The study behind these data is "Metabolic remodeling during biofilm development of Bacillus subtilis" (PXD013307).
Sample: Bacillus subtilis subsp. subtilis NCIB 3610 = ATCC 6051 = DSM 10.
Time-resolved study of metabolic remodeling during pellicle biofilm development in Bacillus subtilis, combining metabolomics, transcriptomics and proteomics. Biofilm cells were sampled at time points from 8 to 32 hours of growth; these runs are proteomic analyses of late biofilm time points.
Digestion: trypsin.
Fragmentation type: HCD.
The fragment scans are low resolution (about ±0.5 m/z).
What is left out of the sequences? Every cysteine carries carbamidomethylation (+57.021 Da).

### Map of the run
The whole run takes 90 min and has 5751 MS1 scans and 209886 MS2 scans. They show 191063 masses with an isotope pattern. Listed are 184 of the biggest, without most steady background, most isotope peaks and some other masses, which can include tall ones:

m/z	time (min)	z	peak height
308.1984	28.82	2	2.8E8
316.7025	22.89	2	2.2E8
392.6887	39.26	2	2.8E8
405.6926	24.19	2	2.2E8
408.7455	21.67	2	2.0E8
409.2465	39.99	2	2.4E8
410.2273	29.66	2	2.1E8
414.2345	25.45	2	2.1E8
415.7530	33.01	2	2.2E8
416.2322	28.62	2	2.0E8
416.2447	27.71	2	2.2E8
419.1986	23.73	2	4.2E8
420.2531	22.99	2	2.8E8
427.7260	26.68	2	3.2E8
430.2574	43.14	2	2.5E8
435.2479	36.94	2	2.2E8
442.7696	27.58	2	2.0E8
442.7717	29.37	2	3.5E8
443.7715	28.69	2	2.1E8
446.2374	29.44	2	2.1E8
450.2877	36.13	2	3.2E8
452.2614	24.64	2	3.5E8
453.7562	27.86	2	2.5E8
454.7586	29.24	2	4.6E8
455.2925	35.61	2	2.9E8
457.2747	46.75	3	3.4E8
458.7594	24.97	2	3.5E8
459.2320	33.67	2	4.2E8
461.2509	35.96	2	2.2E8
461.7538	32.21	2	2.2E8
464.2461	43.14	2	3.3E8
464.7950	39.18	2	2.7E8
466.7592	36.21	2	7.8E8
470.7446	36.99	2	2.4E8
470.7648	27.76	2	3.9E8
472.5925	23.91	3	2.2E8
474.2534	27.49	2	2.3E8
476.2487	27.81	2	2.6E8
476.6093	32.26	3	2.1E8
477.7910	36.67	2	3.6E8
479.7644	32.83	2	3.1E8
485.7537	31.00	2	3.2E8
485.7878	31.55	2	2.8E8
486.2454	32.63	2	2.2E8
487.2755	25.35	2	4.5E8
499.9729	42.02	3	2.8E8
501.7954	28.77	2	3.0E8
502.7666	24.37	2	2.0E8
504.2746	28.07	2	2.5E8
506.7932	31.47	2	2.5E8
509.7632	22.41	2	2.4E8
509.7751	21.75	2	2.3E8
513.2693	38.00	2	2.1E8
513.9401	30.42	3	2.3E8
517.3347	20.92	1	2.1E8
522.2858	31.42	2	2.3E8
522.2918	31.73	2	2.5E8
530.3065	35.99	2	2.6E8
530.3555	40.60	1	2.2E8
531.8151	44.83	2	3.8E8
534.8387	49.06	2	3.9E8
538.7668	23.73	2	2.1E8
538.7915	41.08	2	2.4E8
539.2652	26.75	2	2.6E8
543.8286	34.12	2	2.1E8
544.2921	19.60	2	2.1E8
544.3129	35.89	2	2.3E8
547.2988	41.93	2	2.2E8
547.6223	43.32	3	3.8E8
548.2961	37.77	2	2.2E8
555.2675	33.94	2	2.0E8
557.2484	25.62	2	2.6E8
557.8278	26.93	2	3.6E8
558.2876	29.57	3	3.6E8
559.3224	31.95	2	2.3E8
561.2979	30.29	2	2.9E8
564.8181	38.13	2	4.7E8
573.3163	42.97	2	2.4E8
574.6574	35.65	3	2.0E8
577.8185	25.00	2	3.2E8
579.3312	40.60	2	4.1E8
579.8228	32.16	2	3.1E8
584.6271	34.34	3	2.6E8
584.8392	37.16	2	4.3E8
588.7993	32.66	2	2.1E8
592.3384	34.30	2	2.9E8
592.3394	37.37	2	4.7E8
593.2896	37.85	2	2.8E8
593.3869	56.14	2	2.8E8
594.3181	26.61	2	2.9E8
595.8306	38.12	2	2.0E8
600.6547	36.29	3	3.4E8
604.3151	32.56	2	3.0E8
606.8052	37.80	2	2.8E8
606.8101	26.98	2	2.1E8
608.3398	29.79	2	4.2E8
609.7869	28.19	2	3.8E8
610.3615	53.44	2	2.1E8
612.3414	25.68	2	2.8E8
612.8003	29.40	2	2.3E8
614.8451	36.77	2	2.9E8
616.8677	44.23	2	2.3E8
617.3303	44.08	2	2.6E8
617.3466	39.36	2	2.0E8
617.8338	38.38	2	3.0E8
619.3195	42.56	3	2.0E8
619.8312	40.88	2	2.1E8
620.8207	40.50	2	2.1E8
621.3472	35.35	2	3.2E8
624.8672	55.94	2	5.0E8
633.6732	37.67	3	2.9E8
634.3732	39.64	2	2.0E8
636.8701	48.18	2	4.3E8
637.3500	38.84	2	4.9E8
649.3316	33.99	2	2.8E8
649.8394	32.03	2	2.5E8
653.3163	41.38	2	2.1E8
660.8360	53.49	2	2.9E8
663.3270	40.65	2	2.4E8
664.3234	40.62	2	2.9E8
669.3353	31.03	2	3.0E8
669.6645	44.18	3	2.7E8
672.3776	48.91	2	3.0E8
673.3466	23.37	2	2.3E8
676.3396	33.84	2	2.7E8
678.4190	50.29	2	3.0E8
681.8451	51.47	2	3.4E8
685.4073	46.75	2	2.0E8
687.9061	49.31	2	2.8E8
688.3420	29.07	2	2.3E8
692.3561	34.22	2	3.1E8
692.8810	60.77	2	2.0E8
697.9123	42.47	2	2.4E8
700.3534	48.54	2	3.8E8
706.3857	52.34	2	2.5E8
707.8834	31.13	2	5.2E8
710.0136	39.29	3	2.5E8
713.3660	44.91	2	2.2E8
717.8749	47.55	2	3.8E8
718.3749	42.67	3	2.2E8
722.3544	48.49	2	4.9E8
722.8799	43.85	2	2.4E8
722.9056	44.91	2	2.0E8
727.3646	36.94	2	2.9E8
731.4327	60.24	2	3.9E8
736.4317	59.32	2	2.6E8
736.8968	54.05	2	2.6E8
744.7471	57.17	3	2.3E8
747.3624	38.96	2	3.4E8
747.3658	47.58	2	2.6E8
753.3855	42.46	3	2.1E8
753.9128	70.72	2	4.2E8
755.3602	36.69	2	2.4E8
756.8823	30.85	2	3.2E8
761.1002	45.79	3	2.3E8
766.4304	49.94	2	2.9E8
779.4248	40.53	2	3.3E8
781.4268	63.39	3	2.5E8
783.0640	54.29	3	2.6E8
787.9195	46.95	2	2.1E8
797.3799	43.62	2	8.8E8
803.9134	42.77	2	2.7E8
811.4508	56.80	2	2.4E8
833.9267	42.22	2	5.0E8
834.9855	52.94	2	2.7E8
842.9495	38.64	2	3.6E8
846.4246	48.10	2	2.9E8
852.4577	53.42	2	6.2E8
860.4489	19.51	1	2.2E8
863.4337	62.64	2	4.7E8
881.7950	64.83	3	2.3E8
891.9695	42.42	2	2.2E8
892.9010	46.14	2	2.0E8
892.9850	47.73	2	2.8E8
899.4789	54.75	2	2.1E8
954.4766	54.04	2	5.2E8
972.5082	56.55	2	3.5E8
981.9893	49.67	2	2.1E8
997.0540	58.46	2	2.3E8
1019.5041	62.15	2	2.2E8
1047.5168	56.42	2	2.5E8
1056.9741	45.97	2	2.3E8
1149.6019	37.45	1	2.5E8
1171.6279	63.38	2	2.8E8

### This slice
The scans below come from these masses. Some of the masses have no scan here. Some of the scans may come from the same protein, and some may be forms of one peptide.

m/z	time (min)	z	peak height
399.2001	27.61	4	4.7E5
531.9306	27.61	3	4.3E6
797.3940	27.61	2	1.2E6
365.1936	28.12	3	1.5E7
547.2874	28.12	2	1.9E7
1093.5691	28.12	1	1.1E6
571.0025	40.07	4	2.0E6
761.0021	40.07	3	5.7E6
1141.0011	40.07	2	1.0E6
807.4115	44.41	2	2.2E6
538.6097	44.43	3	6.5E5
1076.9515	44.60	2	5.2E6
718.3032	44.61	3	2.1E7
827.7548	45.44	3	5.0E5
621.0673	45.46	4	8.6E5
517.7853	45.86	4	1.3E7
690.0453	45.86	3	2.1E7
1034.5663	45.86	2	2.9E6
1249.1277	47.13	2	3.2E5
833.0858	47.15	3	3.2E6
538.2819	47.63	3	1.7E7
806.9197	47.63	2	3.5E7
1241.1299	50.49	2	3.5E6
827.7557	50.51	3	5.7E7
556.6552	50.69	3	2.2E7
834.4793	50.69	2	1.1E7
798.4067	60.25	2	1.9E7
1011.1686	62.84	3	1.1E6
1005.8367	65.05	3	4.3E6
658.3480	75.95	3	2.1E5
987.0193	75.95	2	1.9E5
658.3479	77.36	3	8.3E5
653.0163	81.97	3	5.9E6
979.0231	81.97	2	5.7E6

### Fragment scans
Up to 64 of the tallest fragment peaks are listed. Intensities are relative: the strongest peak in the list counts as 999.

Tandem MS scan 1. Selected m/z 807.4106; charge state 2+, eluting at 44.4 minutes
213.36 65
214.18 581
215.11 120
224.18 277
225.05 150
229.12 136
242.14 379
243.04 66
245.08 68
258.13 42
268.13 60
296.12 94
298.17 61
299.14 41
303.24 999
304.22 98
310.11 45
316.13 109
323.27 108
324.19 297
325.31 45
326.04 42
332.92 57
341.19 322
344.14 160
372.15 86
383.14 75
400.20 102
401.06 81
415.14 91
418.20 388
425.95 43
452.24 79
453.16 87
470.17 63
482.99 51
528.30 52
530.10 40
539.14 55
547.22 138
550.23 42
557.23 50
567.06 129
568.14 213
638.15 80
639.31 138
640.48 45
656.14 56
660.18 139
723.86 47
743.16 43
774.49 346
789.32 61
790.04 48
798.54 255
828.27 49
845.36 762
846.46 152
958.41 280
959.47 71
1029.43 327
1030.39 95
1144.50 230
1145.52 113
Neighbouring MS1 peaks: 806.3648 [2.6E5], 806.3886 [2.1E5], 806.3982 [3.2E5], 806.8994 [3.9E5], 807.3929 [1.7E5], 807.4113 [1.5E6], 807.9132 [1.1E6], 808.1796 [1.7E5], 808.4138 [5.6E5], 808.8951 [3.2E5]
Ion assignments: 303.24 (y3 +GAR), 418.20 (y4 +N[+0.9840]), 547.22 (y5 +E), 660.18 (y6 +L), 774.49 (y7 +N), 845.36 (y8 +A), 958.41 (y9 +I), 1029.43 (y10 +A), 1144.50 (y11 +D), 242.14 (b2 +QL), 341.19 (b3 +V), 470.17 (b4 +E), 229.12 (y2-NH3), 400.20 (y4-H2O), 530.10 (y5-NH3), 828.27 (y8-NH3), 224.18 (b2-H2O), 323.27 (b3-H2O), 324.19 (b3-NH3), 452.24 (b4-H2O), 453.16 (b4-NH3), 568.14 (b5-NH3), 638.15 (b6-H2O), 639.31 (b6-NH3), 214.18 (a2), 557.23 (a5), 798.54 (p-H2O 2+), 640.48 (b6-NH3 M+1), 846.46 (y8 M+1), 959.47 (y9 M+1), 1030.39 (y10 M+1), 1145.52 (y11 M+1)
Proposed sequence: QLVEDAIANLEN[+0.9840]GAR, high
Protein: Cystathionine gamma-synthase/O-acetylhomoserine (thiol)-lyase (metI, O31631)

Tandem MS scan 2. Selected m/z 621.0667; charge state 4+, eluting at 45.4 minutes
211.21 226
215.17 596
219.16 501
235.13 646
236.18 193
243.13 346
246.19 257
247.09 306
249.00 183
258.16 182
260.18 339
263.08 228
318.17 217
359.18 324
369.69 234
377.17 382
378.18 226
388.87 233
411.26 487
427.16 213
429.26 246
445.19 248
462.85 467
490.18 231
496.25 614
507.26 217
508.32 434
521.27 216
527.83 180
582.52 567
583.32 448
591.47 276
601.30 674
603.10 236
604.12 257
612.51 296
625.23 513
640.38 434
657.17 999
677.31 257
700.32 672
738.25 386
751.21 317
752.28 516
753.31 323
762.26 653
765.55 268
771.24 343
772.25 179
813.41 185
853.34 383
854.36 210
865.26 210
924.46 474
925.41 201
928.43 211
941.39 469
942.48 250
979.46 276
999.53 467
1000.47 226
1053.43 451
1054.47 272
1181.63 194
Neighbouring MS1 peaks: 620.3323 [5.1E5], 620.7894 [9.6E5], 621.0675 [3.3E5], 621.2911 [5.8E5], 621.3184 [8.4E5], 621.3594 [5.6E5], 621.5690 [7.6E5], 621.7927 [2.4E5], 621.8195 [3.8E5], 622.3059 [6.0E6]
Ion assignments: 246.19 (y2 +AR), 359.18 (y3 +I), 496.25 (y4 +H), 625.23 (y5 +E), 738.25 (y6 +I), 369.69 (y6 2+), 853.34 (y7 +D), 427.16 (y7 2+), 924.46 (y8 +A), 462.85 (y8 2+), 1053.43 (y9 +E), 1181.63 (y10 +Q), 591.47 (y10 2+), 657.17 (y11 2+ +M), 762.26 (y13 2+ +PL), 508.32 (y13 3+), 612.51 (y16 3+ +PTN), 771.24 (y20 3+), 318.17 (b3 +AVF), 941.39 (b9-H2O), 854.36 (y7 M+1), 925.41 (y8 M+1), 942.48 (b9-H2O M+1), 1054.47 (y9 M+1)
Proposed sequence: AVFVETPTNPLMQEADIEHIAR, very high
Protein: Cystathionine gamma-synthase/O-acetylhomoserine (thiol)-lyase (metI, O31631)

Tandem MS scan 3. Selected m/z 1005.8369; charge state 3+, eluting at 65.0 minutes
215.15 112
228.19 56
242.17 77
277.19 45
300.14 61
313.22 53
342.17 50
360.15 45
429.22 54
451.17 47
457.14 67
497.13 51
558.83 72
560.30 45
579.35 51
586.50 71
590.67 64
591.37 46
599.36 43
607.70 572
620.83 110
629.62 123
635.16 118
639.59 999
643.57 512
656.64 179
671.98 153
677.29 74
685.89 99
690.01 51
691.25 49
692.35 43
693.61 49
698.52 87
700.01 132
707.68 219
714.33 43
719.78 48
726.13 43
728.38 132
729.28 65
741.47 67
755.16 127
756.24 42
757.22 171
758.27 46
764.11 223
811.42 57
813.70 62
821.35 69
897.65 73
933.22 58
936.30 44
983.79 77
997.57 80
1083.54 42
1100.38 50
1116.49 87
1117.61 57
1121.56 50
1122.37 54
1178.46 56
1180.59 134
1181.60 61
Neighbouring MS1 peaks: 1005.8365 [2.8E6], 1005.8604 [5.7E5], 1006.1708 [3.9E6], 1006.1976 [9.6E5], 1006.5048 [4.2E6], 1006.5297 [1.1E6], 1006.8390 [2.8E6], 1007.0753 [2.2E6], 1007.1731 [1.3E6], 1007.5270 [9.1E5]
Ion assignments: 821.35 (y6), 1180.59 (y9 +PFD), 639.59 (y10 2+ +P), 300.14 (b3 +LGE), 429.22 (b4 +E), 215.15 (b4 2+), 560.30 (b5 +M), 1100.38 (b9), 607.70 (b10 2+ +N), 643.57 (b11 2+ +A), 700.01 (b12 2+ +I), 728.38 (b13 2+ +G), 764.11 (b14 2+ +A), 1181.60 (y9 M+1)
Proposed sequence: LGEEMFQHQNAIGAVLPPFDSWLLM[+15.9949]R, very high
Protein: Cystathionine gamma-synthase/O-acetylhomoserine (thiol)-lyase (metI, O31631)

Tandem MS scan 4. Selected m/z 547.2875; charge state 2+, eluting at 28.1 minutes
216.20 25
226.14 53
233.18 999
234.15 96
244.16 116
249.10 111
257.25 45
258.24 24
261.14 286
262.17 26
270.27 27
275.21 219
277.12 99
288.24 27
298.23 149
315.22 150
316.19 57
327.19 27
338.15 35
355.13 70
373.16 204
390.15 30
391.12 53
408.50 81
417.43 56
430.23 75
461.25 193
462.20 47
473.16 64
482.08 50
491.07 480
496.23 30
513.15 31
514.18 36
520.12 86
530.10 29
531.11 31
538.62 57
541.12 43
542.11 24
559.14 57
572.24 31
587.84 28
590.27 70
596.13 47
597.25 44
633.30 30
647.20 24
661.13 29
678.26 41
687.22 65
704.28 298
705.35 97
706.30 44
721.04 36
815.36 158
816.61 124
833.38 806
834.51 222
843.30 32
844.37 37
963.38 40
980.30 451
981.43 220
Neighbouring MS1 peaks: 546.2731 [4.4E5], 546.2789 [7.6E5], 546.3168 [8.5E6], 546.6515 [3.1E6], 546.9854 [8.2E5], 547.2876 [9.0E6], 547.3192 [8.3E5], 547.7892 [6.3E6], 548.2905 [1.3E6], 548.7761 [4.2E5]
Ion assignments: 275.21 (y2 +KK), 461.25 (y3 +W), 590.27 (y4 +E), 704.28 (y5 +N), 833.38 (y6 +E), 980.30 (y7 +F), 491.07 (y7 2+), 261.14 (b2 +LF), 390.15 (b3 +E), 633.30 (b5 +NE), 257.25 (y2-H2O), 572.24 (y4-H2O), 815.36 (y6-H2O), 963.38 (y7-NH3), 373.16 (b3-NH3), 233.18 (a2), 462.20 (y3 M+1), 705.35 (y5 M+1), 834.51 (y6 M+1), 981.43 (y7 M+1)
Proposed sequence: LFENEWKK, very high
Protein: Cystathionine gamma-synthase/O-acetylhomoserine (thiol)-lyase (metI, O31631)

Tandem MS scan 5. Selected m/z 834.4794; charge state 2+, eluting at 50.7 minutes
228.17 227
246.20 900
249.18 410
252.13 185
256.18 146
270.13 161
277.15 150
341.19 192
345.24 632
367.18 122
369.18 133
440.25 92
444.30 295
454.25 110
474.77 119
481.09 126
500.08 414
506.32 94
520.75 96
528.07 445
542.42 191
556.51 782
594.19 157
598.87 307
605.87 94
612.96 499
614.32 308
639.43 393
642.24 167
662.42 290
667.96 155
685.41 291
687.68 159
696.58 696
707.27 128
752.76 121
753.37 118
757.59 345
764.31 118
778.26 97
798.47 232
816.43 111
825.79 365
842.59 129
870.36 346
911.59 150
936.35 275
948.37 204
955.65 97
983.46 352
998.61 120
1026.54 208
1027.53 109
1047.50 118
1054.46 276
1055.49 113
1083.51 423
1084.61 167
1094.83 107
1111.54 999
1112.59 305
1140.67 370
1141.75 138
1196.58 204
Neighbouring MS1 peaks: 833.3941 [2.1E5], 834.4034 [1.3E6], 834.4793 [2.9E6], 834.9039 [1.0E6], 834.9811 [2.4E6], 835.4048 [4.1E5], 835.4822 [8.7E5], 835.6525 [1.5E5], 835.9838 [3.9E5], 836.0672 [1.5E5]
Ion assignments: 246.20 (y2 +VK), 345.24 (y3 +V), 444.30 (y4 +V), 614.32 (y6 +GL), 685.41 (y7 +A), 798.47 (y8 +L), 911.59 (y9 +L), 1026.54 (y10 +D), 1140.67 (y11 +N), 639.43 (y12 2+ +H), 667.96 (y13 2+ +G), 696.58 (y14 2+ +G), 277.15 (b2 +YL), 642.24 (b6), 870.36 (b8 +DL), 983.46 (b9 +L), 1054.46 (b10 +A), 1111.54 (b11 +G), 556.51 (b11 2+), 612.96 (b12 2+ +L), 228.17 (y2-H2O), 249.18 (a2), 1196.58 (a12), 825.79 (p-H2O 2+), 1027.53 (y10 M+1), 1055.49 (b10 M+1), 1112.59 (b11 M+1), 1141.75 (y11 M+1)
Proposed sequence: YLGGHNDLLAGLVVVK, very high
Protein: Cystathionine gamma-synthase/O-acetylhomoserine (thiol)-lyase (metI, O31631)

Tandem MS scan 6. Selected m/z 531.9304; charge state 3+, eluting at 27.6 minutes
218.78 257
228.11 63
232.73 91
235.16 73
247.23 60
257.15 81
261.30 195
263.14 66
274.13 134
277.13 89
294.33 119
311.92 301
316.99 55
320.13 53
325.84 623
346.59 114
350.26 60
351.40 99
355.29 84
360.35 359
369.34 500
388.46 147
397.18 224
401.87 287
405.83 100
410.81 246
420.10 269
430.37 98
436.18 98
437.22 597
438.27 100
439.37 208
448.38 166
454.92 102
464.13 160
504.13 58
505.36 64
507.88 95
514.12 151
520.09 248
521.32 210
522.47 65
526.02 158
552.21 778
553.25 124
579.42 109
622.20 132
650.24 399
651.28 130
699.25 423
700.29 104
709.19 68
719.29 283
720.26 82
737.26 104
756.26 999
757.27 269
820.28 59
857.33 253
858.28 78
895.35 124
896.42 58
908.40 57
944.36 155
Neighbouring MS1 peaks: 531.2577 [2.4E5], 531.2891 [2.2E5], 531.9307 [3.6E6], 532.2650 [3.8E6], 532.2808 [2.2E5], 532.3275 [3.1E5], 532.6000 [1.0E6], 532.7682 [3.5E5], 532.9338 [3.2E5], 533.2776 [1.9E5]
Ion assignments: 274.13 (y2 +VR), 437.22 (y3 +Y), 552.21 (y4 +D), 699.25 (y5 +F), 350.26 (y5 2+), 756.26 (y6 +G), 857.33 (y7 +T), 944.36 (y8 +S), 622.20 (y11 2+ +IGE), 232.73 (b4 2+), 261.30 (b5 2+ +G), 650.24 (b6 +E), 325.84 (b6 2+), 737.26 (b7 +S), 369.34 (b7 2+), 895.35 (b9 +TG), 448.38 (b9 2+), 579.42 (b11 2+ +FD), 504.13 (b5-NH3), 719.29 (b7-H2O), 360.35 (b7-H2O 2+), 820.28 (b8-H2O), 410.81 (b8-H2O 2+), 436.18 (a4), 526.02 (p-H2O 3+), 438.27 (y3 M+1), 553.25 (y4 M+1), 651.28 (b6 M+1), 700.29 (y5 M+1), 720.26 (b7-H2O M+1), 757.27 (y6 M+1), 858.28 (y7 M+1), 896.42 (b9 M+1)
Proposed sequence: HRGIGESTGFDYVR, very high
Protein: Cystathionine gamma-synthase/O-acetylhomoserine (thiol)-lyase (metI, O31631)

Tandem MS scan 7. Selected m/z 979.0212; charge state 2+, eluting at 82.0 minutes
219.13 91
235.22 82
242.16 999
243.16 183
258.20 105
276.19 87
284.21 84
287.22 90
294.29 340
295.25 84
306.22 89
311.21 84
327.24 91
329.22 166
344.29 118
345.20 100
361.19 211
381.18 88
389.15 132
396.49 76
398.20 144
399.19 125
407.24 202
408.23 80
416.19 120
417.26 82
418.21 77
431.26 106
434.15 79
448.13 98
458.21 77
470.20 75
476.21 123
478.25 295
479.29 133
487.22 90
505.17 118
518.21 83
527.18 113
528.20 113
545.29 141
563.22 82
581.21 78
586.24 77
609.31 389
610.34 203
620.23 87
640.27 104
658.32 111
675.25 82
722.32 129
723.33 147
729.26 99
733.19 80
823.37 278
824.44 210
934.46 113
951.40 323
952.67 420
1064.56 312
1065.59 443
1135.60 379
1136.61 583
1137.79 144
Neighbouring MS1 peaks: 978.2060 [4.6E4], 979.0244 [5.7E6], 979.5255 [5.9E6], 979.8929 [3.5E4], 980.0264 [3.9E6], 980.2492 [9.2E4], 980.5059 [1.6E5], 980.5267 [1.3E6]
Ion assignments: 294.29 (y2 +FK), 407.24 (y3 +L), 478.25 (y4 +A), 609.31 (y5 +M), 722.32 (y6 +I), 823.37 (y7 +T), 951.40 (y8 +Q), 1064.56 (y9 +I), 1135.60 (y10 +A), 242.16 (b3 +GLA), 389.15 (b4 +F), 476.21 (b5 +S), 563.22 (b6 +S), 620.23 (b7 +G), 276.19 (y2-H2O), 934.46 (y8-NH3), 458.21 (b5-H2O), 545.29 (b6-H2O), 733.19 (b8-H2O), 361.19 (a4), 448.13 (a5), 723.33 (a8), 610.34 (y5 M+1)
Proposed sequence: GLAFSSGMAAIQTIMALFK, very high
Protein: Cystathionine gamma-synthase/O-acetylhomoserine (thiol)-lyase (metI, O31631)

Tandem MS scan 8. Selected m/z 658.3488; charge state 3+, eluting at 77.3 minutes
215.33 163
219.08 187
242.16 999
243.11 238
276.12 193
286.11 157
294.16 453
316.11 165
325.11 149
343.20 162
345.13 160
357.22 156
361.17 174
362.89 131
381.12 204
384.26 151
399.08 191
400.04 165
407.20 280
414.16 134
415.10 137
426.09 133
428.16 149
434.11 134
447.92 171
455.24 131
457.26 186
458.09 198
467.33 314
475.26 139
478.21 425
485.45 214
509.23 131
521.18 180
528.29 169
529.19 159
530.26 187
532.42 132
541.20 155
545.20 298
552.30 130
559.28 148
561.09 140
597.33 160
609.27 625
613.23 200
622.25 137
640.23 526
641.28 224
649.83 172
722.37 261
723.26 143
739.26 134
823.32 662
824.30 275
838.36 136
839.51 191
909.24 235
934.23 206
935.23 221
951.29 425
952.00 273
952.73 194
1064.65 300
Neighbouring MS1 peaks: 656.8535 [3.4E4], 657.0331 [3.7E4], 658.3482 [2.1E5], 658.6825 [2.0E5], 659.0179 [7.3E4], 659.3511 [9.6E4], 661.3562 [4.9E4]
Compared with scan 7, this peptide measures about 16.00 Da heavier. Recurring here: that scan's y2, y3, y4, y5, y6, y7, y8 and y9.
Ion assignments: 294.16 (y2 +FK), 407.20 (y3 +L), 478.21 (y4 +A), 609.27 (y5 +M), 722.37 (y6 +I), 823.32 (y7 +T), 951.29 (y8 +Q), 1064.65 (y9 +I), 242.16 (b3 +GLA), 838.36 (b9), 909.24 (b10 +A), 455.24 (b10 2+), 276.12 (y2-H2O), 458.09 (b5-H2O), 545.20 (b6-H2O), 739.26 (b15-H2O 2+ or a8), 723.26 (y6 M+1), 824.30 (y7 M+1)
Proposed sequence: GLAFSSGM[+15.9949]AAIQTIMALFK, very high
Protein: Cystathionine gamma-synthase/O-acetylhomoserine (thiol)-lyase (metI, O31631)

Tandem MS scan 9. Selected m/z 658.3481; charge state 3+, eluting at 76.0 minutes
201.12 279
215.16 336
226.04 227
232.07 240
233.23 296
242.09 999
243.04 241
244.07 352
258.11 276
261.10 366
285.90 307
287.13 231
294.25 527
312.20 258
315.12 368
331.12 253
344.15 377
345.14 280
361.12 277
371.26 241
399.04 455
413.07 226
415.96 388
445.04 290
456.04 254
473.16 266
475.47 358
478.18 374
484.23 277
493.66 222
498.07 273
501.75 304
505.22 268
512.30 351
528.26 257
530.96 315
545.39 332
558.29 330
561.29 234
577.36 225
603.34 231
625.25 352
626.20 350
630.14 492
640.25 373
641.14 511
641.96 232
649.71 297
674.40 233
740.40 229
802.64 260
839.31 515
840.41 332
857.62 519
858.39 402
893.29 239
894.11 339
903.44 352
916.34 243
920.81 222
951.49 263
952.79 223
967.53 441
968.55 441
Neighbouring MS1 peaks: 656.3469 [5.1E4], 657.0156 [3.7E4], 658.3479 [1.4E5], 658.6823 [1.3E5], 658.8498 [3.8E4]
The same precursor as scan 8. A modification may sit on another residue here, which would move the fragments between the two sites. The peaks in common include scan 8's b3, y2 and y4.
Ion assignments: 294.25 (y2 +FK), 478.18 (y4 +AL), 625.25 (y5 +M[+15.9949]), 839.31 (y7 +TI), 967.53 (y8 +Q), 484.23 (y8 2+), 242.09 (b3 +GLA), 893.29 (b10)
Proposed sequence: GLAFSSGMAAIQTIM[+15.9949]ALFK, high
Protein: Cystathionine gamma-synthase/O-acetylhomoserine (thiol)-lyase (metI, O31631)

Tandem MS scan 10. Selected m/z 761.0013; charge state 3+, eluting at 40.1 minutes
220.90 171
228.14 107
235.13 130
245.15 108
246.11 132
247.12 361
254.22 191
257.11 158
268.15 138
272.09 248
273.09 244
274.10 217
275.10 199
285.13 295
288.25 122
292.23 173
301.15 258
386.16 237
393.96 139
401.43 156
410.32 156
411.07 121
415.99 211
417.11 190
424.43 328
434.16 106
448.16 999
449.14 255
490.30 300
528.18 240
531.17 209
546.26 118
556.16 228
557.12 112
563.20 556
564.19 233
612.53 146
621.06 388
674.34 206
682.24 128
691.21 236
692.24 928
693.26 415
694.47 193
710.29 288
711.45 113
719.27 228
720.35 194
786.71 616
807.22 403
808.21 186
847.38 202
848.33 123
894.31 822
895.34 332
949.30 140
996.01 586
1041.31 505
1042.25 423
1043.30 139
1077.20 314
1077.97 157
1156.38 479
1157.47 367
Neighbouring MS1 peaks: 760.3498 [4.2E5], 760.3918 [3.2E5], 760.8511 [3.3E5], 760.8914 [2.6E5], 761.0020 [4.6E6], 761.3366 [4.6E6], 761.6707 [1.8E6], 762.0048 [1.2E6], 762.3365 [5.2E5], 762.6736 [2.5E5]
Ion assignments: 288.25 (y2 +LR), 448.16 (y3 +C), 563.20 (y4 +D), 692.24 (y5 +E), 807.22 (y6 +D), 894.31 (y7 +S), 1041.31 (y8 +F), 1156.38 (y9 +D), 786.71 (y12 2+ +HYD), 1077.20 (y17 2+), 292.23 (b2 +KY), 710.29 (b6), 847.38 (b7 +H), 424.43 (b7 2+), 621.06 (b10 2+ +YDD), 434.16 (a4), 546.26 (b5-NH3 or y4-NH3), 449.14 (y3 M+1), 564.19 (y4 M+1), 693.26 (y5 M+1), 711.45 (b6 M+1), 808.21 (y6 M+1), 848.33 (b7 M+1), 895.34 (y7 M+1), 1042.25 (y8 M+1), 1157.47 (y9 M+1)
Proposed sequence: KYGLTFHYDDFSDEDCLR, very high
Protein: Cystathionine gamma-synthase/O-acetylhomoserine (thiol)-lyase (metI, O31631)

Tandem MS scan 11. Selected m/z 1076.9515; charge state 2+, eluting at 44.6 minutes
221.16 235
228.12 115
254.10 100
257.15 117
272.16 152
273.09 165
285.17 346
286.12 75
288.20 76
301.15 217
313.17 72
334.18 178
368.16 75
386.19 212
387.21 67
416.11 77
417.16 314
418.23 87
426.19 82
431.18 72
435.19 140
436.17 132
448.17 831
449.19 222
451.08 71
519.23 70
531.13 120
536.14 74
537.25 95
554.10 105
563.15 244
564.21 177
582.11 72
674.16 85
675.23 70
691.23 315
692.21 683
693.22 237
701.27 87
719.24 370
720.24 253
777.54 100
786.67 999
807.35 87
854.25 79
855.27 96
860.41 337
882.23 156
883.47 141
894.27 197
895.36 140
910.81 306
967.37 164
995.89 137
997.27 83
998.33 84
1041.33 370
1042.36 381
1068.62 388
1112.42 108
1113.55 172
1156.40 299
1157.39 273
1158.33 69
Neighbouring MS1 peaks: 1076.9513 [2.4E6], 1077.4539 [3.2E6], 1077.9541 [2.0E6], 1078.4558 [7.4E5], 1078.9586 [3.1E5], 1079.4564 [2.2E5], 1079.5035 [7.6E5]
Against scan 10, this peptide measures about 128.09 Da lighter. Shared peaks include that scan's y2, y3, y4, y5, y6, y7, y8 and y9. Moved by the same mass: that scan's b6 to 582.11 (b5 here), b7 to 719.24 (b6 here).
Ion assignments: 288.20 (y2 +LR), 448.17 (y3 +C), 563.15 (y4 +D), 692.21 (y5 +E), 807.35 (y6 +D), 894.27 (y7 +S), 1041.33 (y8 +F), 1156.40 (y9 +D), 910.81 (y14 2+), 334.18 (b3 +YGL), 435.19 (b4 +T), 582.11 (b5 +F), 719.24 (b6 +H), 882.23 (b7 +Y), 997.27 (b8 +D), 1112.42 (b9 +D), 431.18 (y3-NH3), 417.16 (b4-H2O), 701.27 (b6-H2O), 691.23 (a6), 854.25 (a7), 674.16 (y5-H2O or b11 2+), 418.23 (b4-H2O M+1), 449.19 (y3 M+1), 693.22 (y5 M+1), 895.36 (y7 M+1), 1157.39 (y9 M+1)
Proposed sequence: YGLTFHYDDFSDEDCLR, very high
Protein: Cystathionine gamma-synthase/O-acetylhomoserine (thiol)-lyase (metI, O31631)

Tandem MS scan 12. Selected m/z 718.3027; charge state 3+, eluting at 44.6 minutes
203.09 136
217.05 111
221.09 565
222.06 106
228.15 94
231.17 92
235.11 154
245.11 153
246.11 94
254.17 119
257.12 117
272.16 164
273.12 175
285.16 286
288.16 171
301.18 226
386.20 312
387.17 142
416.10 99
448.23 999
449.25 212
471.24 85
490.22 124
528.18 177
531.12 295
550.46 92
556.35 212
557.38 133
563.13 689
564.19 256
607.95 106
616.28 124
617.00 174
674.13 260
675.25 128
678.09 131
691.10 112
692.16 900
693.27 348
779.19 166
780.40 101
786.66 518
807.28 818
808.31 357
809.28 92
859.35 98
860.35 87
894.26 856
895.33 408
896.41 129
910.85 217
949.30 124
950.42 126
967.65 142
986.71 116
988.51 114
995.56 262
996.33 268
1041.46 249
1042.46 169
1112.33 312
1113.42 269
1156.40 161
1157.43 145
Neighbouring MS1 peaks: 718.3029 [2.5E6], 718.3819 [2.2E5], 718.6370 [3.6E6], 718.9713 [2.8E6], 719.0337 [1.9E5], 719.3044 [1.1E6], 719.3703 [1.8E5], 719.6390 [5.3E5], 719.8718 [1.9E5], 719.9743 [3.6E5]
The same neutral mass as scan 11, in a different charge state and at about the same time. Recurring here: scan 11's y2, y3, y4, y5, y6, y7, y8 and y9.
Ion assignments: 288.16 (y2 +LR), 448.23 (y3 +C), 563.13 (y4 +D), 692.16 (y5 +E), 807.28 (y6 +D), 894.26 (y7 +S), 1041.46 (y8 +F), 1156.40 (y9 +D), 786.66 (y12 2+ +HYD), 995.56 (y16 2+), 221.09 (b2 +YG), 1112.33 (b9), 203.09 (b2-H2O), 490.22 (b8-H2O 2+), 674.13 (y5-H2O or b11 2+), 449.25 (y3 M+1), 693.27 (y5 M+1), 808.31 (y6 M+1), 895.33 (y7 M+1), 1042.46 (y8 M+1), 1113.42 (b9 M+1), 1157.43 (y9 M+1)
Proposed sequence: YGLTFHYDDFSDEDCLR, very high
Protein: Cystathionine gamma-synthase/O-acetylhomoserine (thiol)-lyase (metI, O31631)

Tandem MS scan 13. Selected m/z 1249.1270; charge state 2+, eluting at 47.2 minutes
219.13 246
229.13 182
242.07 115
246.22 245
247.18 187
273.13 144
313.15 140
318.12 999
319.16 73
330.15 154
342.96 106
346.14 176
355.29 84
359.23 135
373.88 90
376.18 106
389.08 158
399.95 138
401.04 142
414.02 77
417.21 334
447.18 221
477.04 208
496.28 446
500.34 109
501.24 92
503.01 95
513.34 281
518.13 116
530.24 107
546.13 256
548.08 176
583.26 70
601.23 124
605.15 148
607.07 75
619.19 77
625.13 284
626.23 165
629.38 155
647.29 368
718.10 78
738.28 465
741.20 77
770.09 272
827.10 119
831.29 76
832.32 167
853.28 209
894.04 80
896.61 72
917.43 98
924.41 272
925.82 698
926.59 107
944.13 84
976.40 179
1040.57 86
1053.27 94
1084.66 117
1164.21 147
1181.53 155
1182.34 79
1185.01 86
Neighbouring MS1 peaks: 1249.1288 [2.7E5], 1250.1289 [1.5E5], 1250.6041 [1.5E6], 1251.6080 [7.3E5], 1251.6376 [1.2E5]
Relative to scan 2, this peptide measures about 16.00 Da heavier. Shared peaks include scan 2's y2, y3, y4, y5, y6, y7, y8 and y10. Shifted by that mass, divided by the ion's charge: scan 2's y13 2+ to 770.09.
Ion assignments: 246.22 (y2 +AR), 359.23 (y3 +I), 496.28 (y4 +H), 625.13 (y5 +E), 738.28 (y6 +I), 853.28 (y7 +D), 924.41 (y8 +A), 1181.53 (y10 +QE), 770.09 (y13 2+ +PLM[+15.9949]), 827.10 (y14 2+ +N), 925.82 (y16 2+ +PT), 976.40 (y17 2+ +T), 1164.21 (y20 2+ +FVE), 318.12 (b3 +AVF), 417.21 (b4 +V), 546.13 (b5 +E), 647.29 (b6 +T), 619.19 (a6), 1182.34 (y10 M+1)
Proposed sequence: AVFVETPTNPLM[+15.9949]QEADIEHIAR, very high
Protein: Cystathionine gamma-synthase/O-acetylhomoserine (thiol)-lyase (metI, O31631)

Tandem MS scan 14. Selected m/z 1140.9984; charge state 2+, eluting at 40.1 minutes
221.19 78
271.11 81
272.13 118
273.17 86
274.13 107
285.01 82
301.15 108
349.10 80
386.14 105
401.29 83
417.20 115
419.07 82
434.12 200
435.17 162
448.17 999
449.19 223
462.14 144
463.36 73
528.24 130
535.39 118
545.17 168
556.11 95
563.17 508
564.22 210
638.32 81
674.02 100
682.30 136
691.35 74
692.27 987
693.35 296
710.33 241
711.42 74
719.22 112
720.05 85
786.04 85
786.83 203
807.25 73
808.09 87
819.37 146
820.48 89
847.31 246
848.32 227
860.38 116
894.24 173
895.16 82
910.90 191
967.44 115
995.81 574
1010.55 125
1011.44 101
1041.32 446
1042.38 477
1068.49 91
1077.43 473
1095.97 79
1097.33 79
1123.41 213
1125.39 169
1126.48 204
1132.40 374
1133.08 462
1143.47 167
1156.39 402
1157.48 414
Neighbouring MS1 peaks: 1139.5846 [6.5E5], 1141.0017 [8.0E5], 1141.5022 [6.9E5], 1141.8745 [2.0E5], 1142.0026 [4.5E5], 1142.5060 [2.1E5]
Same neutral mass as scan 10, in a different charge state and at about the same time. Recurring here: that scan's b7, y3, y4, y6, y7, y8, y9 and y17 2+.
Ion assignments: 448.17 (y3 +CLR), 563.17 (y4 +D), 807.25 (y6 +DE), 894.24 (y7 +S), 1041.32 (y8 +F), 1156.39 (y9 +D), 995.81 (y16 2+), 1077.43 (y17 2+ +Y), 349.10 (b3 +KYG), 462.14 (b4 +L), 710.33 (b6 +TF), 847.31 (b7 +H), 1010.55 (b8 +Y), 1125.39 (b9 +D), 271.11 (y2-NH3), 274.13 (b2-H2O), 434.12 (a4), 682.30 (a6), 819.37 (a7), 1097.33 (a9), 545.17 (b5-H2O or y4-H2O), 692.27 (y5 or b6-H2O), 449.19 (y3 M+1), 564.22 (y4 M+1), 711.42 (b6 M+1), 895.16 (y7 M+1), 1011.44 (b8 M+1)
Proposed sequence: KYGLTFHYDDFSDEDCLR, very high
Protein: Cystathionine gamma-synthase/O-acetylhomoserine (thiol)-lyase (metI, O31631)

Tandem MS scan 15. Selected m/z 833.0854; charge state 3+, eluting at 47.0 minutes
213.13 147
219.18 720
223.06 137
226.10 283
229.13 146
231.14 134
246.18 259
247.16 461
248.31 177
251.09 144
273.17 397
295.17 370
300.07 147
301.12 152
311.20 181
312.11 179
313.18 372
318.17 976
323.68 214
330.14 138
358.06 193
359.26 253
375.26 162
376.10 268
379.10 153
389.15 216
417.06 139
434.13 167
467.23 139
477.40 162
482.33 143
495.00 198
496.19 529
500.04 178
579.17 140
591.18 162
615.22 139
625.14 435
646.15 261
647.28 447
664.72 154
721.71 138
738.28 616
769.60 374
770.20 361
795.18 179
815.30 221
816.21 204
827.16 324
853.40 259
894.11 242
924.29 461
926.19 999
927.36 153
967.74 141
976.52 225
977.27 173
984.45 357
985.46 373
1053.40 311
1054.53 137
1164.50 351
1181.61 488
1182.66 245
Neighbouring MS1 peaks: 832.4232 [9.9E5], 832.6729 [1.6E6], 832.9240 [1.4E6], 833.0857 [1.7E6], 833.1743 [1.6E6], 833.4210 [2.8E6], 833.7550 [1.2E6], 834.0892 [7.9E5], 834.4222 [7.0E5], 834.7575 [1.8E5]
Same neutral mass as scan 13, in a different charge state and at about the same time. The peaks in common include that scan's y5, y6, y7, y8, y10, y13 2+, y16 2+ and y17 2+.
Ion assignments: 246.18 (y2 +AR), 359.26 (y3 +I), 496.19 (y4 +H), 625.14 (y5 +E), 313.18 (y5 2+), 738.28 (y6 +I), 853.40 (y7 +D), 924.29 (y8 +A), 1053.40 (y9 +E), 1181.61 (y10 +Q), 591.18 (y10 2+), 664.72 (y11 2+ +M[+15.9949]), 769.60 (y13 2+ +PL), 926.19 (y16 2+ +PTN), 976.52 (y17 2+ +T), 318.17 (b3 +AVF), 417.06 (b4 +V), 647.28 (b6 +ET), 229.13 (y2-NH3), 300.07 (b3-H2O), 389.15 (a4), 1164.50 (y20 2+ or y10-NH3), 1054.53 (y9 M+1), 1182.66 (y10 M+1)
Proposed sequence: AVFVETPTNPLM[+15.9949]QEADIEHIAR, very high
Protein: Cystathionine gamma-synthase/O-acetylhomoserine (thiol)-lyase (metI, O31631)

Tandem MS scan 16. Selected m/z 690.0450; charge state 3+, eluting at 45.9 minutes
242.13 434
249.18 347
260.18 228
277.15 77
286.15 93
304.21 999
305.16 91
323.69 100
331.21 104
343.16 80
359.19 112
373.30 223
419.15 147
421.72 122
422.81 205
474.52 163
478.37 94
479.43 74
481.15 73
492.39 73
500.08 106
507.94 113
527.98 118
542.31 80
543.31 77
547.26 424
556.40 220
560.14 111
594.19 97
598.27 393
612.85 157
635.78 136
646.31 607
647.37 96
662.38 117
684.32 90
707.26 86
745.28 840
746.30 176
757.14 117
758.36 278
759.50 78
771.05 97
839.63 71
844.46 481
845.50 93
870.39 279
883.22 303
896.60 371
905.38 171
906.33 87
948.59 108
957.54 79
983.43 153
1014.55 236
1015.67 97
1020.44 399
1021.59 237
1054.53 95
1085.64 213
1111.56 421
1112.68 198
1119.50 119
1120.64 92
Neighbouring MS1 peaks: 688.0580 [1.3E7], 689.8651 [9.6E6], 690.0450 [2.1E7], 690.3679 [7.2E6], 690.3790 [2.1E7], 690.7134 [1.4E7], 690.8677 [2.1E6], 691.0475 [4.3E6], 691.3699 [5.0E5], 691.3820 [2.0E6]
Relative to scan 5, the neutral mass is about 400.17 Da heavier. Recurring here: that scan's b2, b8, b9, b10, b11, b11 2+ and b12 2+. Shifted by that mass: that scan's y2 to 646.31 (y5 here), y3 to 745.28 (y6 here), y4 to 844.46 (y7 here), y6 to 1014.55 (y9 here), y7 to 1085.64 (y10 here).
Ion assignments: 304.21 (y2 +ER), 419.15 (y3 +D), 547.26 (y4 +K), 646.31 (y5 +V), 323.69 (y5 2+), 745.28 (y6 +V), 844.46 (y7 +V), 422.81 (y7 2+), 957.54 (y8 +L), 1014.55 (y9 +G), 507.94 (y9 2+), 1085.64 (y10 +A), 771.05 (y14 2+), 839.63 (y15 2+ +H), 896.60 (y17 2+ +GG), 598.27 (y17 3+), 277.15 (b2 +YL), 870.39 (b8), 983.43 (b9 +L), 492.39 (b9 2+), 1054.53 (b10 +A), 527.98 (b10 2+), 1111.56 (b11 +G), 556.40 (b11 2+), 612.85 (b12 2+ +L), 662.38 (b13 2+ +V), 883.22 (b17 2+), 286.15 (y2-H2O), 249.18 (a2), 684.32 (p-H2O 3+), 647.37 (y5 M+1), 746.30 (y6 M+1), 845.50 (y7 M+1), 1015.67 (y9 M+1), 1112.68 (b11 M+1)
Proposed sequence: YLGGHNDLLAGLVVVKDER, very high
Protein: Cystathionine gamma-synthase/O-acetylhomoserine (thiol)-lyase (metI, O31631)

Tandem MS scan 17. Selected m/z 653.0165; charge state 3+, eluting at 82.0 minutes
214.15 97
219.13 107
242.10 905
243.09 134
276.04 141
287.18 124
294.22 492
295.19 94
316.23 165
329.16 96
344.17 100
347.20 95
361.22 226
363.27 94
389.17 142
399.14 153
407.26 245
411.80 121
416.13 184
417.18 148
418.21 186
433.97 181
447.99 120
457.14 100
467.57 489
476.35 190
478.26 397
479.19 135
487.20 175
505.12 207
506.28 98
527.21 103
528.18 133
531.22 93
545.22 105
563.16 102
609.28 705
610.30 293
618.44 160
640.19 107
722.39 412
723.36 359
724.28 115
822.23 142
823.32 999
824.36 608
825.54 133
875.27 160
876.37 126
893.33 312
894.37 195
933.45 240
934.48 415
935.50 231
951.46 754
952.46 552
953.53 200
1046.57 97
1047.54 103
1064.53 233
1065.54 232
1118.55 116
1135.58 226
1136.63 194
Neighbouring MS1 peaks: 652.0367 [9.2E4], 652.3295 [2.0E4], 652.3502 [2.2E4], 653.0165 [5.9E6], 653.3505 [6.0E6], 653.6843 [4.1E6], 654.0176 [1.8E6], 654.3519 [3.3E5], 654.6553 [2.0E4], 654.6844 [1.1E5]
The same neutral mass as scan 7, at another charge and at about the same time. Recurring here: scan 7's y3, y4, y5, y6, y7, y8, y9 and y10.
Ion assignments: 294.22 (y2 +FK), 407.26 (y3 +L), 478.26 (y4 +A), 609.28 (y5 +M), 722.39 (y6 +I), 823.32 (y7 +T), 951.46 (y8 +Q), 1064.53 (y9 +I), 1135.58 (y10 +A), 242.10 (b3 +GLA), 389.17 (b4 +F), 563.16 (b6 +SS), 822.23 (b9 +GMA), 411.80 (b9 2+), 893.33 (b10 +A), 618.44 (b13 2+ +IQT), 933.45 (y8-H2O), 934.48 (y8-NH3), 1046.57 (y9-H2O), 1047.54 (y9-NH3), 1118.55 (y10-NH3), 545.22 (b6-H2O), 214.15 (a3), 361.22 (a4), 476.35 (y8 2+ or b5), 479.19 (y4 M+1), 610.30 (y5 M+1), 824.36 (y7 M+1), 894.37 (b10 M+1), 935.50 (y8-NH3 M+1), 952.46 (y8 M+1), 1136.63 (y10 M+1)
Proposed sequence: GLAFSSGMAAIQTIMALFK, very high
Protein: Cystathionine gamma-synthase/O-acetylhomoserine (thiol)-lyase (metI, O31631)

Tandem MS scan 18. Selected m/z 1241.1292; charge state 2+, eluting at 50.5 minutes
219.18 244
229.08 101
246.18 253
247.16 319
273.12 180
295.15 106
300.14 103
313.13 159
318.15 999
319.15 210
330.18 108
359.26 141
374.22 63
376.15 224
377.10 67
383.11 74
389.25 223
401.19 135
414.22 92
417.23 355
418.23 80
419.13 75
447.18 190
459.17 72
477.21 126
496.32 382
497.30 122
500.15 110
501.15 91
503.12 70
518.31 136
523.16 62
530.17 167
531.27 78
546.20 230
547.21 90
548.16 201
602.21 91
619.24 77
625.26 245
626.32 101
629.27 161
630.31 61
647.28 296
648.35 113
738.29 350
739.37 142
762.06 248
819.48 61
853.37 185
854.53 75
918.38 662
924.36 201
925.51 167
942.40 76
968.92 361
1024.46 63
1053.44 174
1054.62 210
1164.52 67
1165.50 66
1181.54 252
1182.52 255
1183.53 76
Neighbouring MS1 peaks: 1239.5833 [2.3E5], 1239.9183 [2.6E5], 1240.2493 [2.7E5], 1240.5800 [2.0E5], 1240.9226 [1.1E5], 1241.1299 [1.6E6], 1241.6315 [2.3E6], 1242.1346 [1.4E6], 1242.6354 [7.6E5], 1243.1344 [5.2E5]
The same neutral mass as scan 2, at another charge, but 5 min later. Recurring here: scan 2's y4, y5, y6, y7, y8, y9, y10 and y13 2+.
Ion assignments: 246.18 (y2 +AR), 359.26 (y3 +I), 496.32 (y4 +H), 625.26 (y5 +E), 738.29 (y6 +I), 853.37 (y7 +D), 924.36 (y8 +A), 1053.44 (y9 +E), 1181.54 (y10 +Q), 762.06 (y13 2+ +PLM), 918.38 (y16 2+ +PTN), 968.92 (y17 2+ +T), 318.15 (b3 +AVF), 417.23 (b4 +V), 546.20 (b5 +E), 647.28 (b6 +T), 229.08 (y2-NH3), 1164.52 (y10-NH3), 300.14 (b3-H2O), 629.27 (b6-H2O), 942.40 (b9-NH3), 389.25 (a4), 518.31 (a5), 619.24 (a6), 418.23 (b4 M+1), 497.30 (y4 M+1), 547.21 (b5 M+1), 626.32 (y5 M+1), 630.31 (b6-H2O M+1), 648.35 (b6 M+1), 739.37 (y6 M+1), 854.53 (y7 M+1)
Proposed sequence: AVFVETPTNPLMQEADIEHIAR, very high
Protein: Cystathionine gamma-synthase/O-acetylhomoserine (thiol)-lyase (metI, O31631)

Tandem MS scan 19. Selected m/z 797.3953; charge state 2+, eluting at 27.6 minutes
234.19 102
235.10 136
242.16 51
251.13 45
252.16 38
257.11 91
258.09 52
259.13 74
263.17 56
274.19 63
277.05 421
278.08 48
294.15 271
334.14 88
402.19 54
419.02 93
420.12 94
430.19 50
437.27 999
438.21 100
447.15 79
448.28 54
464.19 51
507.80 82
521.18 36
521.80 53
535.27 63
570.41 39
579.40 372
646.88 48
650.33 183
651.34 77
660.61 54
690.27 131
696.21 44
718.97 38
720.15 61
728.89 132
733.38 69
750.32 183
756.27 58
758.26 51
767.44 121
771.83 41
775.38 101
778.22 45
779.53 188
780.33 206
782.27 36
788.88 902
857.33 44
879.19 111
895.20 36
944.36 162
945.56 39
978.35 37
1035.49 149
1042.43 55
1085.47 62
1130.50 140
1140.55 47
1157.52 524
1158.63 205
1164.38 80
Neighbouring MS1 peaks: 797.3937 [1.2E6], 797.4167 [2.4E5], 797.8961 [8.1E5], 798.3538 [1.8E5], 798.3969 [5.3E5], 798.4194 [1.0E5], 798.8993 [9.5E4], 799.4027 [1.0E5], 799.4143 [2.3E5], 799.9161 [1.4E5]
Same neutral mass as scan 6, in a different charge state and at about the same time. Shared peaks include that scan's b6, b11 2+, y2, y3, y6, y7 and y8.
Ion assignments: 274.19 (y2 +VR), 437.27 (y3 +Y), 756.27 (y6 +GFD), 857.33 (y7 +T), 944.36 (y8 +S), 1130.50 (y10 +GE), 728.89 (y13 2+ +RGI), 294.15 (b2 +HR), 464.19 (b4 +GI), 521.18 (b5 +G), 650.33 (b6 +E), 1042.43 (b10), 1157.52 (b11 +D), 579.40 (b11 2+), 257.11 (y2-NH3), 535.27 (y4-NH3), 277.05 (b2-NH3), 334.14 (b3-NH3), 447.15 (b4-NH3), 1140.55 (b11-NH3), 438.21 (y3 M+1), 651.34 (b6 M+1), 1158.63 (b11 M+1)
Proposed sequence: HRGIGESTGFDYVR, very high
Protein: Cystathionine gamma-synthase/O-acetylhomoserine (thiol)-lyase (metI, O31631)

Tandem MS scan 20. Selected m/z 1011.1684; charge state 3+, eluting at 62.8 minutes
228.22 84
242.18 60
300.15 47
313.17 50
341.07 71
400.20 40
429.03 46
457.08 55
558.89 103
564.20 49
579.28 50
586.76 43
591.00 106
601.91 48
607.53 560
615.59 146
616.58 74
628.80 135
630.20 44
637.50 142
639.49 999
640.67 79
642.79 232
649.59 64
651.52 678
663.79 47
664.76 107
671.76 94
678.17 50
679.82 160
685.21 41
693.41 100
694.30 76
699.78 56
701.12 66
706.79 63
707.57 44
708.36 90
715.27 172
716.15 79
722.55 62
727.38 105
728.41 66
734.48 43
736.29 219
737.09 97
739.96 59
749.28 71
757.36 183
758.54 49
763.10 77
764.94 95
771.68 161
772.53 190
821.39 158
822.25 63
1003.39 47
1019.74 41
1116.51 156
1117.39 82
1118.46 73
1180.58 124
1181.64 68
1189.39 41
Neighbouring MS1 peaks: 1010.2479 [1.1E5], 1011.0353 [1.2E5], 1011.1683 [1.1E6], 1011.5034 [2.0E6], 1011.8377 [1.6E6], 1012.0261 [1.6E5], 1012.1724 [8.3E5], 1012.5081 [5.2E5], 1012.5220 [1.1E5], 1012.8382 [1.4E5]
Relative to scan 3, this peptide measures about 15.99 Da heavier. Shared peaks include that scan's b3, y9 and y10 2+. Moved by the same mass, divided by the ion's charge: that scan's b9 to 1116.51, b11 2+ to 651.52, b13 2+ to 736.29.
Ion assignments: 734.48 (y5), 1180.58 (y9), 591.00 (y9 2+), 639.49 (y10 2+ +P), 300.15 (b3 +LGE), 1116.51 (b9), 558.89 (b9 2+), 651.52 (b11 2+ +NA), 736.29 (b13 2+ +IG), 727.38 (b13-H2O 2+), 821.39 (y6 or b15 2+), 1117.39 (b9 M+1), 1181.64 (y9 M+1)
Proposed sequence: LGEEM[+15.9949]FQHQNAIGAVLPPFDSWLLM[+15.9949]R, high
Protein: Cystathionine gamma-synthase/O-acetylhomoserine (thiol)-lyase (metI, O31631)

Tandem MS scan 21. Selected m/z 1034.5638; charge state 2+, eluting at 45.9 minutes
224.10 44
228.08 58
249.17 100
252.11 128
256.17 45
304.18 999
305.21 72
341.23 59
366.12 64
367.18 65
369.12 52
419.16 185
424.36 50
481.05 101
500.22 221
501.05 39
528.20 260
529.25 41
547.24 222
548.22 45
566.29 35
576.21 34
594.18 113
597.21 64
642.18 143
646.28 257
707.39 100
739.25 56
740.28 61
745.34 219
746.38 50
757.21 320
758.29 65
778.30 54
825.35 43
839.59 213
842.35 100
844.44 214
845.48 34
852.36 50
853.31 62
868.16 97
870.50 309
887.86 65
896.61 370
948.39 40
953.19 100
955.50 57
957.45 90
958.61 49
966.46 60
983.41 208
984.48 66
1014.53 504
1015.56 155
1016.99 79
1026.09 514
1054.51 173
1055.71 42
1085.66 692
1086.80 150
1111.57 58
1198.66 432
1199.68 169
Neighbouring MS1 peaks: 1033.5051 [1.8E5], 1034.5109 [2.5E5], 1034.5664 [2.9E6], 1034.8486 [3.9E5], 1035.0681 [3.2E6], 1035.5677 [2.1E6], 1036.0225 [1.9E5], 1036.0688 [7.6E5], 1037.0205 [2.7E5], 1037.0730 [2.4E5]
Same neutral mass as scan 16, at another charge and at about the same time. Shared peaks include scan 16's y5, y6, y7, y8, y9, y10, y15 2+ and y17 2+.
Ion assignments: 304.18 (y2 +ER), 419.16 (y3 +D), 547.24 (y4 +K), 646.28 (y5 +V), 745.34 (y6 +V), 844.44 (y7 +V), 957.45 (y8 +L), 1014.53 (y9 +G), 1085.66 (y10 +A), 1198.66 (y11 +L), 839.59 (y15 2+), 868.16 (y16 2+ +G), 896.61 (y17 2+ +G), 953.19 (y18 2+ +L), 528.20 (b5), 642.18 (b6 +N), 757.21 (b7 +D), 870.50 (b8 +L), 983.41 (b9 +L), 1054.51 (b10 +A), 1111.57 (b11 +G), 739.25 (b7-H2O), 740.28 (b7-NH3), 852.36 (b8-H2O), 853.31 (b8-NH3), 966.46 (b9-NH3), 249.17 (a2), 500.22 (a5), 842.35 (a8), 955.50 (a9), 548.22 (y4 M+1), 746.38 (y6 M+1), 758.29 (b7 M+1), 845.48 (y7 M+1), 958.61 (y8 M+1), 984.48 (b9 M+1), 1015.56 (y9 M+1), 1086.80 (y10 M+1), 1199.68 (y11 M+1)
Proposed sequence: YLGGHNDLLAGLVVVKDER, very high
Protein: Cystathionine gamma-synthase/O-acetylhomoserine (thiol)-lyase (metI, O31631)

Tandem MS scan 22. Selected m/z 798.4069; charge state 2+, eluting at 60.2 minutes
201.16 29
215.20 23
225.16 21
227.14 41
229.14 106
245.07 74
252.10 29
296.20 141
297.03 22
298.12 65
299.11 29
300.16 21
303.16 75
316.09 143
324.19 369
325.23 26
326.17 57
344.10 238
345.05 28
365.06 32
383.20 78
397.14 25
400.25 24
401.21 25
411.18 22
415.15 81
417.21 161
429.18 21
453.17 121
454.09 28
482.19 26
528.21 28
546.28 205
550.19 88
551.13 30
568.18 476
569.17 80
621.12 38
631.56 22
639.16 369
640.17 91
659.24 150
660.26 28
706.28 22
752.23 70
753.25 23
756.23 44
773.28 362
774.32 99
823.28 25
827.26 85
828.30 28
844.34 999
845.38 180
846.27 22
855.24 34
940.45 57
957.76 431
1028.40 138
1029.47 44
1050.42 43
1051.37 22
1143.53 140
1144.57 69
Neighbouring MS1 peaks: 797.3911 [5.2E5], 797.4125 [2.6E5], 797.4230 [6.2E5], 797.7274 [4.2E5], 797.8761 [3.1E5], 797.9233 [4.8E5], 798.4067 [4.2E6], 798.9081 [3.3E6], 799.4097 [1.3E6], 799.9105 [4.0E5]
Ion assignments: 303.16 (y3 +GAR), 417.21 (y4 +N), 546.28 (y5 +E), 659.24 (y6 +L), 773.28 (y7 +N), 844.34 (y8 +A), 1028.40 (y10 +AI), 1143.53 (y11 +D), 225.16 (b2 +[-17.0265]-QL), 324.19 (b3 +V), 453.17 (b4 +E), 568.18 (b5 +D), 639.16 (b6 +A), 752.23 (b7 +I), 823.28 (b8 +A), 1050.42 (b10 +NL), 229.14 (y2-NH3), 528.21 (y5-H2O), 756.23 (y7-NH3), 827.26 (y8-NH3), 940.45 (y9-NH3), 550.19 (b5-H2O), 296.20 (a3), 454.09 (b4 M+1), 569.17 (b5 M+1), 640.17 (b6 M+1), 660.26 (y6 M+1), 753.25 (b7 M+1), 774.32 (y7 M+1), 828.30 (y8-NH3 M+1), 845.38 (y8 M+1), 1029.47 (y10 M+1), 1051.37 (b10 M+1), 1144.57 (y11 M+1)
Proposed sequence: [-17.0265]-QLVEDAIANLENGAR, very high
Protein: Cystathionine gamma-synthase/O-acetylhomoserine (thiol)-lyase (metI, O31631)

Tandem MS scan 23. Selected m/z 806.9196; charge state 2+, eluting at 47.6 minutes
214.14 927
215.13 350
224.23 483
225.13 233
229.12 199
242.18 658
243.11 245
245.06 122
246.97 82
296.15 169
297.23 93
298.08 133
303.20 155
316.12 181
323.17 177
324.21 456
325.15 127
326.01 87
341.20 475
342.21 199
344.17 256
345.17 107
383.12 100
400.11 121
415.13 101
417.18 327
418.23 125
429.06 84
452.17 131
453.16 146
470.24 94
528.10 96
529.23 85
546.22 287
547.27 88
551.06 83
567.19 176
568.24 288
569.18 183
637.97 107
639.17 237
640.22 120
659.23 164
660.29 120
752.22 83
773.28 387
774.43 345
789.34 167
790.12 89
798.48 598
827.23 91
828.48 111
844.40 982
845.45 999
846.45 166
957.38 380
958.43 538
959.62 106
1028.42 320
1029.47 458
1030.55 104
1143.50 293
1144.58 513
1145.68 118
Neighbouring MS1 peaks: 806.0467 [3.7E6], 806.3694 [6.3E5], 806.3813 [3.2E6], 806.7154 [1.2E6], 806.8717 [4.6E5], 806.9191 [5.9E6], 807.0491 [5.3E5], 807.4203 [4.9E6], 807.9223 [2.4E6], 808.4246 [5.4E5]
Relative to scan 1, the neutral mass is about 0.98 Da lighter. The peaks in common include that scan's b2, b3, b4 and y3.
Ion assignments: 303.20 (y3 +GAR), 417.18 (y4 +N), 546.22 (y5 +E), 659.23 (y6 +L), 773.28 (y7 +N), 844.40 (y8 +A), 957.38 (y9 +I), 1028.42 (y10 +A), 1143.50 (y11 +D), 242.18 (b2 +QL), 341.20 (b3 +V), 470.24 (b4 +E), 229.12 (y2-NH3), 400.11 (y4-NH3), 323.17 (b3-H2O), 324.21 (b3-NH3), 452.17 (b4-H2O), 453.16 (b4-NH3), 567.19 (b5-H2O), 568.24 (b5-NH3), 639.17 (b6-NH3), 214.14 (a2), 418.23 (y4 M+1), 547.27 (y5 M+1), 640.22 (b6-NH3 M+1)
Proposed sequence: QLVEDAIANLENGAR, very high
Protein: Cystathionine gamma-synthase/O-acetylhomoserine (thiol)-lyase (metI, O31631)

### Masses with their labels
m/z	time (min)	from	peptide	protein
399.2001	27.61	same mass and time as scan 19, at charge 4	HRGIGESTGFDYVR	metI
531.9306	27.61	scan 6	HRGIGESTGFDYVR	metI
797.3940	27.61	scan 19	HRGIGESTGFDYVR	metI
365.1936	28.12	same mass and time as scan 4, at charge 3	LFENEWKK	metI
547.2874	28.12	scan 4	LFENEWKK	metI
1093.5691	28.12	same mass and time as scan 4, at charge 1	LFENEWKK	metI
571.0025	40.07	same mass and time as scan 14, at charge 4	KYGLTFHYDDFSDEDCLR	metI
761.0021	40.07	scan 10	KYGLTFHYDDFSDEDCLR	metI
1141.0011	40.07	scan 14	KYGLTFHYDDFSDEDCLR	metI
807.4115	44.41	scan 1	QLVEDAIANLEN[+0.9840]GAR	metI
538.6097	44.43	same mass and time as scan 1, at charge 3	QLVEDAIANLEN[+0.9840]GAR	metI
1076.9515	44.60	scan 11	YGLTFHYDDFSDEDCLR	metI
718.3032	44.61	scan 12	YGLTFHYDDFSDEDCLR	metI
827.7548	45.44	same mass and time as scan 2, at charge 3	AVFVETPTNPLMQEADIEHIAR	metI
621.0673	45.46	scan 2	AVFVETPTNPLMQEADIEHIAR	metI
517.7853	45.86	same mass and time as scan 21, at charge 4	YLGGHNDLLAGLVVVKDER	metI
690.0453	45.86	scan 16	YLGGHNDLLAGLVVVKDER	metI
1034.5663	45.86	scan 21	YLGGHNDLLAGLVVVKDER	metI
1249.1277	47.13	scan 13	AVFVETPTNPLM[+15.9949]QEADIEHIAR	metI
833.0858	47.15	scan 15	AVFVETPTNPLM[+15.9949]QEADIEHIAR	metI
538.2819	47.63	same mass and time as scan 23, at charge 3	QLVEDAIANLENGAR	metI
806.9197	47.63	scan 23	QLVEDAIANLENGAR	metI
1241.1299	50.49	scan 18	AVFVETPTNPLMQEADIEHIAR	metI
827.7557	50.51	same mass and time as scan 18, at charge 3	AVFVETPTNPLMQEADIEHIAR	metI
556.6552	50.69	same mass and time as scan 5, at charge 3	YLGGHNDLLAGLVVVK	metI
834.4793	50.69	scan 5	YLGGHNDLLAGLVVVK	metI
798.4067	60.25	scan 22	[-17.0265]-QLVEDAIANLENGAR	metI
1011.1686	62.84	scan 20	LGEEM[+15.9949]FQHQNAIGAVLPPFDSWLLM[+15.9949]R	metI
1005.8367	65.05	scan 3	LGEEMFQHQNAIGAVLPPFDSWLLM[+15.9949]R	metI
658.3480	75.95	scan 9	GLAFSSGMAAIQTIM[+15.9949]ALFK	metI
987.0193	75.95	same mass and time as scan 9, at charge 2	GLAFSSGMAAIQTIM[+15.9949]ALFK	metI
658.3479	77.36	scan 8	GLAFSSGM[+15.9949]AAIQTIMALFK	metI
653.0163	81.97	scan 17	GLAFSSGMAAIQTIMALFK	metI
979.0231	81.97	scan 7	GLAFSSGMAAIQTIMALFK	metI

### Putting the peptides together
- Scans 1, 2, 3, 4, 5, 6, 7, 8, 9, 10, 11, 12, 13, 14, 15, 16, 17, 18, 19, 20, 21, 22 and 23: 10 peptides of Cystathionine gamma-synthase/O-acetylhomoserine (thiol)-lyase (metI, O31631). These scans cover residues 35-48, 55-88, 106-130, 139-160 and 198-242 of its 373 residues.